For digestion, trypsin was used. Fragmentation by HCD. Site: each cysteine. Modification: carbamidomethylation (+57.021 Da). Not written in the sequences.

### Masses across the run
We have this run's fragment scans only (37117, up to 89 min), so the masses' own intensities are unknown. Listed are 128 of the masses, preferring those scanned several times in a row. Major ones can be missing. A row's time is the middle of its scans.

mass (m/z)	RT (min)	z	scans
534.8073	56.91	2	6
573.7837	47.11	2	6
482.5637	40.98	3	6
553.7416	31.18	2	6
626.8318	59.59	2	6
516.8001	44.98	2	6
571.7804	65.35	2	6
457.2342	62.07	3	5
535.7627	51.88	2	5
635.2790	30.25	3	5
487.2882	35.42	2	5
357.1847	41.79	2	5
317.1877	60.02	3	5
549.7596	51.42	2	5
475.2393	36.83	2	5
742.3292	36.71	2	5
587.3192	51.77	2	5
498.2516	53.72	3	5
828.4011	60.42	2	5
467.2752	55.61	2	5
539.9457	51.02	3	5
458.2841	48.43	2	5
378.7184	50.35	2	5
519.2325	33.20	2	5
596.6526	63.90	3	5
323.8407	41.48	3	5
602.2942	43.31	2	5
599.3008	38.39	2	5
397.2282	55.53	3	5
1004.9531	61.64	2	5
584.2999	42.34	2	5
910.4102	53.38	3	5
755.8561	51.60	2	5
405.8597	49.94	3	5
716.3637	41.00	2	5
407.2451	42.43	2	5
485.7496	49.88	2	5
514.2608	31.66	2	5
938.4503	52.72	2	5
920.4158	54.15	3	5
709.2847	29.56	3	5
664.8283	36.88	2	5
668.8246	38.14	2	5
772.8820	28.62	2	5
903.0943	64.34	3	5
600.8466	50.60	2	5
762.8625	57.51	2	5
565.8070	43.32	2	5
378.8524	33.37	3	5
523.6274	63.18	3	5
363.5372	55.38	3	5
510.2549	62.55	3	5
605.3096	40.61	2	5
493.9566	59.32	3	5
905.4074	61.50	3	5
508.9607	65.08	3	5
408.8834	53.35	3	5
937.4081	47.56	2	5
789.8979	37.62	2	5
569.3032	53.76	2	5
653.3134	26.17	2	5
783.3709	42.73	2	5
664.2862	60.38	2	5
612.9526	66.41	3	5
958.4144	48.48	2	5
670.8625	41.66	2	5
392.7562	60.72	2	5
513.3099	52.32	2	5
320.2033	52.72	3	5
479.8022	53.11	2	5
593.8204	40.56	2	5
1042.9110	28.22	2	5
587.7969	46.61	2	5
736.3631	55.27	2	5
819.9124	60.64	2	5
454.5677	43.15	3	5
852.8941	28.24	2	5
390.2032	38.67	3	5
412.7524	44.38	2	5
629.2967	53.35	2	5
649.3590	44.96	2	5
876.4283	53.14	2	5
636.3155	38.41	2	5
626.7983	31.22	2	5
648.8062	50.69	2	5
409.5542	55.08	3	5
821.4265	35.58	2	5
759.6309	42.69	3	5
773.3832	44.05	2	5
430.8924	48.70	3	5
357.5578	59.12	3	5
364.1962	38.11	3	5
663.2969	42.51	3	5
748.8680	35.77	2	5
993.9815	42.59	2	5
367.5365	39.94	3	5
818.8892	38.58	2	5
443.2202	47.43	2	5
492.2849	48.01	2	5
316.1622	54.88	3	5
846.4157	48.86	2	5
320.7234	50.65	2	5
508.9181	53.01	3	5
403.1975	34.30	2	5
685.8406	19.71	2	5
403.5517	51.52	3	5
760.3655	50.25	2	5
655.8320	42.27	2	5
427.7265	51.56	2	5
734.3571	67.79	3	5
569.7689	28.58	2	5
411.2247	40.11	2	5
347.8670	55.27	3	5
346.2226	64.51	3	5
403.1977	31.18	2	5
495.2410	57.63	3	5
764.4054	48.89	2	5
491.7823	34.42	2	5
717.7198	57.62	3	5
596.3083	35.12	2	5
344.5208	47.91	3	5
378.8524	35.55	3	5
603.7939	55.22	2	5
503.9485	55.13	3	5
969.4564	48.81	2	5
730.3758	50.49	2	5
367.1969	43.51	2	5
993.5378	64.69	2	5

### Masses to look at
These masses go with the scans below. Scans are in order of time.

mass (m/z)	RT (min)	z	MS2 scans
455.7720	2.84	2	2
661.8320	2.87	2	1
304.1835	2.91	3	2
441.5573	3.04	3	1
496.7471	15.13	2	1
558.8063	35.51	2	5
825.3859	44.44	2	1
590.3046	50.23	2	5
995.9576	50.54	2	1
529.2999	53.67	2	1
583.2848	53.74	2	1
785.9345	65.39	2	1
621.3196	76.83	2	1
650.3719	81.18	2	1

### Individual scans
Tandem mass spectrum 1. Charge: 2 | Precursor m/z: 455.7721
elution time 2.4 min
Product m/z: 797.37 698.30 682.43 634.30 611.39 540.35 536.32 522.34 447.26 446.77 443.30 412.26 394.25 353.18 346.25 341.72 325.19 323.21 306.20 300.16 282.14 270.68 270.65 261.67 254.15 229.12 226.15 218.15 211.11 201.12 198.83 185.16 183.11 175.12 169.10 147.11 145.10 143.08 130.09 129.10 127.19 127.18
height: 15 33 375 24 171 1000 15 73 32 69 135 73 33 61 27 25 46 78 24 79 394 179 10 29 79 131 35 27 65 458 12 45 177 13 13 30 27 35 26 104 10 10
Possible identities:
- EVAAPPKAK [99%]
Explained peaks: 129.10: y(1)-H2O, 130.09: y(1)-NH3, 143.08: AA internal, 147.11: y(1), 169.10: AP internal, 201.12: a(2), 211.11: b(2)-H2O, 218.15: y(2), 226.15: PK internal, 229.12: b(2), 270.68: y(5)++, 282.14: b(3)-H2O, 300.16: b(3), 306.20: y(6)++, 323.21: PPK internal, 341.72: y(7)++, 346.25: y(3), 353.18: b(4)-H2O, 394.25: APPK internal, 443.30: y(4), 446.77: parent-H2O++, 447.26: parent-NH3++, 540.35: y(5), 611.39: y(6), 682.43: y(7)

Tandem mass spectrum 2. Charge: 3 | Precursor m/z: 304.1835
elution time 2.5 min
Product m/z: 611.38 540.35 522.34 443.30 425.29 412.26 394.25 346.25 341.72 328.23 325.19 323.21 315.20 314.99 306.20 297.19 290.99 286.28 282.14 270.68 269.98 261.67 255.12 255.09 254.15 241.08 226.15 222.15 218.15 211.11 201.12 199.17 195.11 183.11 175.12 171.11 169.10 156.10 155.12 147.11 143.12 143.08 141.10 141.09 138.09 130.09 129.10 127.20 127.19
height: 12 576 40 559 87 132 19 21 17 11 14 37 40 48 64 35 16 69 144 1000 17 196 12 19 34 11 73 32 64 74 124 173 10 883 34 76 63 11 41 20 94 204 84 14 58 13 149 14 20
The same neutral mass as scan 1, in a different charge state and at about the same time. Shared peaks include that scan's y(2), y(3), y(4), y(5), y(5)++, y(6), y(6)++ and y(7)++.
Possible identities:
- EVAAPPKAK [99%]
Explained peaks: 129.10: y(1)-H2O, 130.09: y(1)-NH3, 141.10: AP-CO internal, 143.08: AA internal, 143.12: VA-CO internal, 147.11: y(1), 169.10: AP internal, 171.11: VA internal, 195.11: PP internal, 201.12: a(2), 211.11: b(2)-H2O, 218.15: y(2), 222.15: y(4)++, 226.15: PK internal, 270.68: y(5)++, 282.14: b(3)-H2O, 297.19: PKA internal, 306.20: y(6)++, 323.21: PPK internal, 328.23: y(3)-H2O, 341.72: y(7)++, 346.25: y(3), 425.29: y(4)-H2O, 443.30: y(4), 540.35: y(5), 611.38: y(6)

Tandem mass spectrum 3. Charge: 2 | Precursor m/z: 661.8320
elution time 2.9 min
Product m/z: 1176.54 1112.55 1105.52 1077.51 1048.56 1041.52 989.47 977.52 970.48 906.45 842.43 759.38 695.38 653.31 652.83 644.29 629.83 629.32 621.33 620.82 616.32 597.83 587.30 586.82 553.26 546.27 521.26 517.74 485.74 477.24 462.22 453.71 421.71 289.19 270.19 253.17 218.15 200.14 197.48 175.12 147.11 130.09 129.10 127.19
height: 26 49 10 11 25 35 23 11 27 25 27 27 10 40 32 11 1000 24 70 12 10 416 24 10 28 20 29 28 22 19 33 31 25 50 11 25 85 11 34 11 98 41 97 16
Possible identities:
- LRM[Oxidation]EVNM[Oxidation]QAAK [99%]
Explained peaks: 129.10: y(1)-H2O, 130.09: y(1)-NH3, 147.11: y(1), 200.14: y(2)-H2O, 218.15: y(2), 253.17: b(2)-NH3, 270.19: b(2), 289.19: y(3), 453.71: b(7)++, 517.74: b(8)++, 546.27: b(4), 553.26: b(9)++, 629.83: parent-CH4SO++, 652.83: parent-H2O++, 653.31: parent-NH3++, 695.38: b(6)-CH4SO, 759.38: b(6), 970.48: b(8)-CH4SO, 989.47: y(9)-CH4SO, 1041.52: b(9)-CH4SO, 1105.52: b(9), 1112.55: b(10)-CH4SO, 1176.54: b(10)

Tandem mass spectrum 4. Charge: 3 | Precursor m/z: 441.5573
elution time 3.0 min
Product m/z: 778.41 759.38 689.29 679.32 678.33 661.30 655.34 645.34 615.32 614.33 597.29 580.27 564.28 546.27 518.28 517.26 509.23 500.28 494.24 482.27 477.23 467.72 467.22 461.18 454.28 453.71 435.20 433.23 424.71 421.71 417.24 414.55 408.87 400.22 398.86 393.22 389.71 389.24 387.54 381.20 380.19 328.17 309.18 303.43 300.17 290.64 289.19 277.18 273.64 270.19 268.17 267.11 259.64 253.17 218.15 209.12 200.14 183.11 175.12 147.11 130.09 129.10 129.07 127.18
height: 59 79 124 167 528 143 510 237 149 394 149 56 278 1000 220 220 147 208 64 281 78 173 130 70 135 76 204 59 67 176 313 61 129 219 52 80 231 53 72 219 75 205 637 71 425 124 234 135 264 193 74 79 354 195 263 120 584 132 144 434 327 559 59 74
Same neutral mass as scan 3, at another charge and at about the same time. Shared peaks include scan 3's b(2), b(4), b(6), b(7)++, y(1), y(2) and y(3).
Possible identities:
- LRM[Oxidation]EVNM[Oxidation]QAAK [99%]
Explained peaks: 129.10: y(1)-H2O, 130.09: y(1)-NH3, 147.11: y(1), 200.14: y(2)-H2O, 209.12: b(3)++, 218.15: y(2), 253.17: b(2)-NH3, 270.19: b(2), 273.64: b(4)++, 289.19: y(3), 380.19: b(6)++, 400.22: y(4)-NH3, 417.24: b(3), 453.71: b(7)++, 461.18: NM[Oxidation]QA internal, 482.27: b(4)-CH4SO, 509.23: b(8)-NH3++, 518.28: a(4), 546.27: b(4), 564.28: y(5), 580.27: b(10)-NH3++, 614.33: y(6)-CH4SO, 645.34: b(5), 661.30: y(6)-NH3, 678.33: y(6), 759.38: b(6)

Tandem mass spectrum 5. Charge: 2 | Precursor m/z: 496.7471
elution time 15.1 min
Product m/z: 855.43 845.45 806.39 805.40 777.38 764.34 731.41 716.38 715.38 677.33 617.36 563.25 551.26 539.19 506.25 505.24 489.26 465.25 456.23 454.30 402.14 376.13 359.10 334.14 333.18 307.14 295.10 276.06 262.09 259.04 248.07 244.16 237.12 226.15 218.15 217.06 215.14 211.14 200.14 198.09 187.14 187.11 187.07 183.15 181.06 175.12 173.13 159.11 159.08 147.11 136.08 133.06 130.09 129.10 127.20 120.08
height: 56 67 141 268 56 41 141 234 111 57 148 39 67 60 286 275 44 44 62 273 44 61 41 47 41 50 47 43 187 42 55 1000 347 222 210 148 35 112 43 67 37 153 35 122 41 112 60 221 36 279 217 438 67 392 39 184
Possible identities:
- M[Oxidation]NNYPLPK [99%]
Explained peaks: 129.10: y(1)-H2O, 130.09: y(1)-NH3, 136.08: Y immonium, 147.11: y(1), 198.09: b(2)-CH4SO, 226.15: y(2)-H2O, 244.16: y(2), 262.09: b(2), 359.10: b(3)-NH3, 376.13: b(3), 454.30: y(4), 539.19: b(4), 617.36: y(5), 731.41: y(6), 845.45: y(7)

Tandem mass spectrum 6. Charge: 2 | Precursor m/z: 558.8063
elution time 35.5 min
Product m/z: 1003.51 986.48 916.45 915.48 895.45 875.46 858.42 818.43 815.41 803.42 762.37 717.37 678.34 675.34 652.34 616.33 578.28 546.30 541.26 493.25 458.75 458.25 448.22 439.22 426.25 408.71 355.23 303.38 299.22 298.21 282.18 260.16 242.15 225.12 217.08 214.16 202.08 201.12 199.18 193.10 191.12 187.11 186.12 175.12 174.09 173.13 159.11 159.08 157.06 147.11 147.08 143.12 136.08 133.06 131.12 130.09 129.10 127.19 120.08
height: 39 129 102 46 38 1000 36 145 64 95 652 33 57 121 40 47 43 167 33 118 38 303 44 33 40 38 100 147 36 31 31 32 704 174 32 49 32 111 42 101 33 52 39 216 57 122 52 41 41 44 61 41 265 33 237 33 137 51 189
Possible identities:
- IQISESVANR [99%]
Explained peaks: 159.11: SV-CO internal, 173.13: IS-CO internal, 175.12: y(1), 187.11: SV internal, 201.12: IS internal, 214.16: a(2), 217.08: SE internal, 225.12: b(2)-NH3, 242.15: b(2), 355.23: b(3), 493.25: y(9)-H2O++, 546.30: y(5), 675.34: y(6), 762.37: y(7), 875.46: y(8), 986.48: y(9)-NH3, 1003.51: y(9)

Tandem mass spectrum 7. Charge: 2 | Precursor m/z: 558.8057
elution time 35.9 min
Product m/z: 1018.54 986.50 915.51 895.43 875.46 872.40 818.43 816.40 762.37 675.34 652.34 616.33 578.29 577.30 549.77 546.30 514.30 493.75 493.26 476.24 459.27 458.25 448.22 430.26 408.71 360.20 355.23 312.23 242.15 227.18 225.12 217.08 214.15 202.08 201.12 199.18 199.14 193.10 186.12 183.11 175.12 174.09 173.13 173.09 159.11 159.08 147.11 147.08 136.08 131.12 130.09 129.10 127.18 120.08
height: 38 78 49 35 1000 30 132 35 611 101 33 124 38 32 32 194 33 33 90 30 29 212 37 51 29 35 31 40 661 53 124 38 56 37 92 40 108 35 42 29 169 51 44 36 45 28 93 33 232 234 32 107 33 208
The same precursor as scan 6 and at about the same time. Shared peaks include that scan's b(2), b(3), y(1), y(5), y(6), y(7) and y(8).
Possible identities:
- IQISESVANR [99%]
Explained peaks: 173.13: IS-CO internal, 175.12: y(1), 183.11: IS-H2O internal, 201.12: IS internal, 214.15: a(2), 217.08: SE internal, 225.12: b(2)-NH3, 242.15: b(2), 355.23: b(3), 360.20: y(3), 459.27: y(4), 493.26: y(9)-H2O++, 493.75: y(9)-NH3++, 546.30: y(5), 675.34: y(6), 762.37: y(7), 875.46: y(8)

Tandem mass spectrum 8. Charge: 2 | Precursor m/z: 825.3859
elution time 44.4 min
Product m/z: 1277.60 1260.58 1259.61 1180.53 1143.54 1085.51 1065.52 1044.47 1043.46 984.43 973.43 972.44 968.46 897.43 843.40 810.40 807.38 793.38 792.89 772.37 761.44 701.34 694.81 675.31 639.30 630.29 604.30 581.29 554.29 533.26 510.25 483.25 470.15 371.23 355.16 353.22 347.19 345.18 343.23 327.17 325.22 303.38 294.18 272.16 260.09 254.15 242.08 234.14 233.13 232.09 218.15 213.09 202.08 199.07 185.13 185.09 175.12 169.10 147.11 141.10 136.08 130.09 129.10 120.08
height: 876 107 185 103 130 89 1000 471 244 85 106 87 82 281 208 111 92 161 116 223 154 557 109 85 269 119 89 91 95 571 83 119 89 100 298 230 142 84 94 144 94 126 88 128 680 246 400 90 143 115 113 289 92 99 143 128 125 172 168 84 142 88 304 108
Possible identities:
- DGSLPDPASTTNAEFK [99%]
Explained peaks: 120.08: F immonium, 129.10: y(1)-H2O, 130.09: y(1)-NH3, 141.10: PA-CO internal, 147.11: y(1), 169.10: PA internal, 185.09: PD-CO internal, 213.09: PD internal, 232.09: a(3), 242.08: b(3)-H2O, 260.09: b(3), 294.18: y(2), 355.16: b(4)-H2O, 533.26: y(10)++, 630.29: y(12)-H2O++, 639.30: y(12)++, 810.40: y(7), 897.43: y(8), 1065.52: y(10), 1260.58: y(12)-NH3, 1277.60: y(12)

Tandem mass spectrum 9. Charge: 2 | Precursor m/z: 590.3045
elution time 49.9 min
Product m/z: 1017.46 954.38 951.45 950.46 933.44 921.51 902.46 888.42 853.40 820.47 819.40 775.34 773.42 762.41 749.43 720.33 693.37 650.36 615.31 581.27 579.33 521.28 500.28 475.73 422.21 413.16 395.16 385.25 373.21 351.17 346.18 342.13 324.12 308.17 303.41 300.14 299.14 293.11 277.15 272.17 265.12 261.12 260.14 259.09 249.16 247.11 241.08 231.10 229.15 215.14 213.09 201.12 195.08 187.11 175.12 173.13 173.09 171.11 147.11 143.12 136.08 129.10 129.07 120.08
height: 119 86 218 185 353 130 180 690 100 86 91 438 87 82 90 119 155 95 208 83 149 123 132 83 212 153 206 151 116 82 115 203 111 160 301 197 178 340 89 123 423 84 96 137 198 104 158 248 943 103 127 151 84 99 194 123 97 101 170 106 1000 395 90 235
Possible identities:
- EETAVAHVNPL [99%]
Explained peaks: 229.15: y(2), 231.10: a(2), 241.08: b(2)-H2O, 259.09: b(2), 308.17: VAH internal, 342.13: b(3)-H2O, 413.16: b(4)-H2O, 422.21: AHVN internal, 579.33: y(5), 650.36: y(6), 720.33: b(7)-H2O, 749.43: y(7), 819.40: b(8)-H2O, 820.47: y(8), 921.51: y(9), 933.44: b(9)-H2O, 951.45: b(9)

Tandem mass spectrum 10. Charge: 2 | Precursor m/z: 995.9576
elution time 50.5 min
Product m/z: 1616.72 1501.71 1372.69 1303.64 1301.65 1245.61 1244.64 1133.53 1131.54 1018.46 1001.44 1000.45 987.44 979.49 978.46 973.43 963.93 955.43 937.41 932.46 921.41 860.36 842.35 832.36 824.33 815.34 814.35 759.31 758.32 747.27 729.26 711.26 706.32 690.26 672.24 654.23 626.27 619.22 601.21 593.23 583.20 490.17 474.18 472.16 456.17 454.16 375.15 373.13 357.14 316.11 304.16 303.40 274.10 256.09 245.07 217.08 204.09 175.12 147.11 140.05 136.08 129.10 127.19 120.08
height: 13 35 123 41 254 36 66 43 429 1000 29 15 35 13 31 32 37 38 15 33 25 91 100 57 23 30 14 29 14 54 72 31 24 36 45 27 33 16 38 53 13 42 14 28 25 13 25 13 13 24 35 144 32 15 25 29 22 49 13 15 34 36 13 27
Possible identities:
- TDGTDEAGIIPSQICEER [99%]
Explained peaks: 175.12: y(1), 217.08: b(2), 245.07: DE internal, 256.09: b(3)-H2O, 274.10: b(3), 304.16: y(2), 316.11: DEA internal, 357.14: b(4)-H2O, 373.13: DEAG internal, 375.15: b(4), 472.16: b(5)-H2O, 490.17: b(5), 593.23: y(4), 601.21: b(6)-H2O, 619.22: b(6), 672.24: b(7)-H2O, 690.26: b(7), 706.32: y(5), 729.26: b(8)-H2O, 747.27: b(8), 842.35: b(9)-H2O, 860.36: b(9), 921.41: y(7), 955.43: b(10)-H2O, 973.43: b(10), 987.44: parent-NH3++, 1000.45: y(8)-H2O, 1001.44: y(8)-NH3, 1018.46: y(8), 1131.54: y(9), 1244.64: y(10), 1301.65: y(11), 1372.69: y(12), 1501.71: y(13)

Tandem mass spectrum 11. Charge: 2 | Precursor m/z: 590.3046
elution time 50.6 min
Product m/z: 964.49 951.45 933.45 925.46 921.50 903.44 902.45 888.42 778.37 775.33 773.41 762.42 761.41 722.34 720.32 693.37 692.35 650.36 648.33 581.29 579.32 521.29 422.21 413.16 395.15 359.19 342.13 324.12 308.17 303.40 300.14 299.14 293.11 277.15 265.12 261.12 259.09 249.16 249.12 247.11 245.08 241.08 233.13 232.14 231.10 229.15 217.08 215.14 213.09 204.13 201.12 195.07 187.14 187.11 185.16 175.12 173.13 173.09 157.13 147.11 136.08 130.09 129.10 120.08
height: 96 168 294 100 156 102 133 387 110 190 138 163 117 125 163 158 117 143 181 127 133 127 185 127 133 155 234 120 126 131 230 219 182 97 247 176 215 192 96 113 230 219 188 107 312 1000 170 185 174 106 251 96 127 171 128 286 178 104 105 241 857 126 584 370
The same precursor as scan 9. Recurring here: scan 9's b(2), b(9), y(2), y(5) and y(6).
Possible identities:
- EETAVAHVNPL [80%]
Explained peaks: 229.15: y(2), 231.10: a(2), 241.08: b(2)-H2O, 259.09: b(2), 308.17: VAH internal, 342.13: b(3)-H2O, 413.16: b(4)-H2O, 422.21: AHVN internal, 579.32: y(5), 650.36: y(6), 720.32: b(7)-H2O, 933.45: b(9)-H2O, 951.45: b(9)

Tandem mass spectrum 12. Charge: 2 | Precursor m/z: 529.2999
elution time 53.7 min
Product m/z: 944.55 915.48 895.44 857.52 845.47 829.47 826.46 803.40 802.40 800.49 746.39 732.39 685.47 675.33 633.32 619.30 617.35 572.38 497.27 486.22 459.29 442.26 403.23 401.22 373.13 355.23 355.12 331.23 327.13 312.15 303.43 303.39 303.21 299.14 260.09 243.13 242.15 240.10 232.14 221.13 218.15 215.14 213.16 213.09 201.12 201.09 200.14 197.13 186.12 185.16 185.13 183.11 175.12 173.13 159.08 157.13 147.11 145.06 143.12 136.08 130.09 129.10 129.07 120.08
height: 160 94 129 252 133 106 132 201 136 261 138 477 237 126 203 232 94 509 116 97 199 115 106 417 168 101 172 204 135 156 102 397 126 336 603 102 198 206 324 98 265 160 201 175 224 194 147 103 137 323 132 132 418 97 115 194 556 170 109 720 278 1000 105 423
Possible identities:
- [Acetyl]-ASGDILQIAK [99%]
Explained peaks: 129.10: y(1)-H2O, 130.09: y(1)-NH3, 147.11: y(1), 200.14: y(2)-H2O, 201.09: b(2), 201.12: y(2)-NH3, 218.15: y(2), 240.10: b(3)-H2O, 260.09: SGD internal, 331.23: y(3), 355.12: b(4)-H2O, 355.23: ILQ internal, 373.13: b(4), 442.26: y(4)-NH3, 459.29: y(4), 486.22: b(5), 572.38: y(5), 685.47: y(6), 800.49: y(7), 857.52: y(8), 944.55: y(9)

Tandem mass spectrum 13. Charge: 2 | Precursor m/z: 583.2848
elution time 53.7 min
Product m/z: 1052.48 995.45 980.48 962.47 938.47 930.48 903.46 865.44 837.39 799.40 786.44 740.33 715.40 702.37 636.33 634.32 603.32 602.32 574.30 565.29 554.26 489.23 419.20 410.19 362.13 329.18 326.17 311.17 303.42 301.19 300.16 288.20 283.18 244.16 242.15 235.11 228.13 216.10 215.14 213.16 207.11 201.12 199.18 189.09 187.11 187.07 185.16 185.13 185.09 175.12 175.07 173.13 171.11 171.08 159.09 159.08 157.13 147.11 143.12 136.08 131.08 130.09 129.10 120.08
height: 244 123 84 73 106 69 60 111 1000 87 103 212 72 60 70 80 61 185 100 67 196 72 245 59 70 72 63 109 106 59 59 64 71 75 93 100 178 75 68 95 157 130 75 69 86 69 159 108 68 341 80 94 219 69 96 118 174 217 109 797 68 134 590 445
Possible identities:
- LGGTPWTYDR [99%]
Explained peaks: 131.08: GT-CO internal, 136.08: Y immonium, 143.12: a(2), 159.08: GT internal, 159.09: W immonium, 171.11: b(2), 175.12: y(1), 216.10: GGT internal, 228.13: b(3), 301.19: a(4), 311.17: b(4)-H2O, 329.18: b(4), 410.19: y(6)-H2O++, 419.20: y(6)++, 554.26: y(4), 740.33: y(5), 837.39: y(6), 995.45: y(8), 1052.48: y(9)

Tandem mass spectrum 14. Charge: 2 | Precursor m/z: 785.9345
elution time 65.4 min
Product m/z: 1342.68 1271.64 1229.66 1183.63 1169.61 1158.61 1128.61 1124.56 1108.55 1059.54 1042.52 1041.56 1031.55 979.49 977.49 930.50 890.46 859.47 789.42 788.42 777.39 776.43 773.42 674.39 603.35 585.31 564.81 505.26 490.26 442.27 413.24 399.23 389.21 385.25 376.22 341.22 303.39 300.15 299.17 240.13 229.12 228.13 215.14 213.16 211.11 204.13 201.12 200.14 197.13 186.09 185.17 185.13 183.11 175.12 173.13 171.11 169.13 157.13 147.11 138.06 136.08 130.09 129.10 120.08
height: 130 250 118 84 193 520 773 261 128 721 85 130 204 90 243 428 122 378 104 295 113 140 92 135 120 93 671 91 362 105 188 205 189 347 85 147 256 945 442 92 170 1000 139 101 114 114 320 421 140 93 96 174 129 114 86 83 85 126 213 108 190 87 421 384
Possible identities:
- LADIVEAANAITNAGK [90%]
Explained peaks: 129.10: y(1)-H2O, 130.09: y(1)-NH3, 147.11: y(1), 157.13: a(2), 185.13: b(2), 204.13: y(2), 299.17: NAI internal, 300.15: b(3), 385.25: a(4), 389.21: y(4), 399.23: ADIV internal, 413.24: b(4), 490.26: y(5), 603.35: y(6), 674.39: y(7), 788.42: y(8), 859.47: y(9), 930.50: y(10), 1042.52: y(11)-NH3, 1059.54: y(11), 1158.61: y(12)
Probable second peptide in the scan: LNITPPASPVFGASAK (2+), giving 228.13: b(2), 341.22: b(3), 376.22: y(4), 442.27: b(4), 776.43: y(8), 1031.55: y(11), 1128.61: y(12), 1229.66: y(13)

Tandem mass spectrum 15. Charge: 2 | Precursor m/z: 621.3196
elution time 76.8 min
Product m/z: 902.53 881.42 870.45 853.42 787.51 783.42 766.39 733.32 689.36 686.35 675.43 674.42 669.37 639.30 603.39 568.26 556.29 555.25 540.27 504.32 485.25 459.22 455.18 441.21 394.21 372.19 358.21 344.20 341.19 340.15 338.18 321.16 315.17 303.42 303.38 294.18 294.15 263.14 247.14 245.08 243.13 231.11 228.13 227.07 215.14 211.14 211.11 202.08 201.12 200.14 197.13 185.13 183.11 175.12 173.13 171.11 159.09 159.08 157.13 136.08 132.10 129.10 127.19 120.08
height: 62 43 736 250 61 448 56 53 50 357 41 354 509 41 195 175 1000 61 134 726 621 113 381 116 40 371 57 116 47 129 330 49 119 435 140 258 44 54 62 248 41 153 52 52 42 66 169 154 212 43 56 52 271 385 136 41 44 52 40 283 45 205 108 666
Possible identities:
- [Gln->pyro-Glu]-QFLSNLAFYR [99%]
Explained peaks: 120.08: F immonium, 136.08: Y immonium, 157.13: LA-CO internal, 173.13: LS-CO internal, 175.12: y(1), 183.11: LS-H2O internal, 185.13: LA internal, 200.14: NL-CO internal, 201.12: LS internal, 202.08: SN internal, 228.13: NL internal, 231.11: a(2), 315.17: LSN internal, 321.16: y(2)-NH3, 338.18: y(2), 344.20: a(3), 372.19: b(3), 441.21: b(4)-H2O, 459.22: b(4), 485.25: y(3), 555.25: b(5)-H2O, 556.29: y(4), 669.37: y(5), 686.35: b(6), 766.39: y(6)-NH3, 783.42: y(6), 853.42: y(7)-NH3, 870.45: y(7)

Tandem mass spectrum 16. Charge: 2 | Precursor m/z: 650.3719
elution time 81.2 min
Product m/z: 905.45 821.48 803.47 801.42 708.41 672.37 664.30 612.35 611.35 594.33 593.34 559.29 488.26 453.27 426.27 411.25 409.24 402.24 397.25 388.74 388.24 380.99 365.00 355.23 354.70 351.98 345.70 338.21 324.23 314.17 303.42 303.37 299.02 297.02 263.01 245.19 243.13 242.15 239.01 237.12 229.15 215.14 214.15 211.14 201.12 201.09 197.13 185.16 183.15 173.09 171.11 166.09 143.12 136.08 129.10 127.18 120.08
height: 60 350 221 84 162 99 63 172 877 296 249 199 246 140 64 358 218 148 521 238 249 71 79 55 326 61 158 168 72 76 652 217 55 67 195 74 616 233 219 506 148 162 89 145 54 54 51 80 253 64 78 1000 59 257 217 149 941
Possible identities:
- QLLAANPILEAF [99%]
Explained peaks: 120.08: F immonium, 166.09: y(1), 173.09: EA-CO internal, 183.15: PI-CO internal, 201.09: EA internal, 211.14: PI internal, 214.15: a(2), 215.14: LE-CO internal, 237.12: y(2), 242.15: b(2), 243.13: LE internal, 314.17: LEA internal, 324.23: PIL internal, 338.21: b(3)-NH3, 355.23: b(3), 409.24: b(4)-NH3, 426.27: b(4), 453.27: PILE internal, 593.34: b(6)-H2O, 594.33: b(6)-NH3, 611.35: b(6), 708.41: b(7), 803.47: b(8)-H2O, 821.48: b(8)

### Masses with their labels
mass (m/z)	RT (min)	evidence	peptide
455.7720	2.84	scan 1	EVAAPPKAK
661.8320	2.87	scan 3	LRM[Oxidation]EVNM[Oxidation]QAAK
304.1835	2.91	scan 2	EVAAPPKAK
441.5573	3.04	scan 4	LRM[Oxidation]EVNM[Oxidation]QAAK
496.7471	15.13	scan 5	M[Oxidation]NNYPLPK
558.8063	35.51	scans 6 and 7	IQISESVANR
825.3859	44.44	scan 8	DGSLPDPASTTNAEFK
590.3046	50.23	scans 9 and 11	EETAVAHVNPL
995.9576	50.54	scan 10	TDGTDEAGIIPSQICEER
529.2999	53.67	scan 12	[Acetyl]-ASGDILQIAK
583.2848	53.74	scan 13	LGGTPWTYDR
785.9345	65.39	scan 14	LADIVEAANAITNAGK
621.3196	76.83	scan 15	[Gln->pyro-Glu]-QFLSNLAFYR
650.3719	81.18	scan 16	QLLAANPILEAF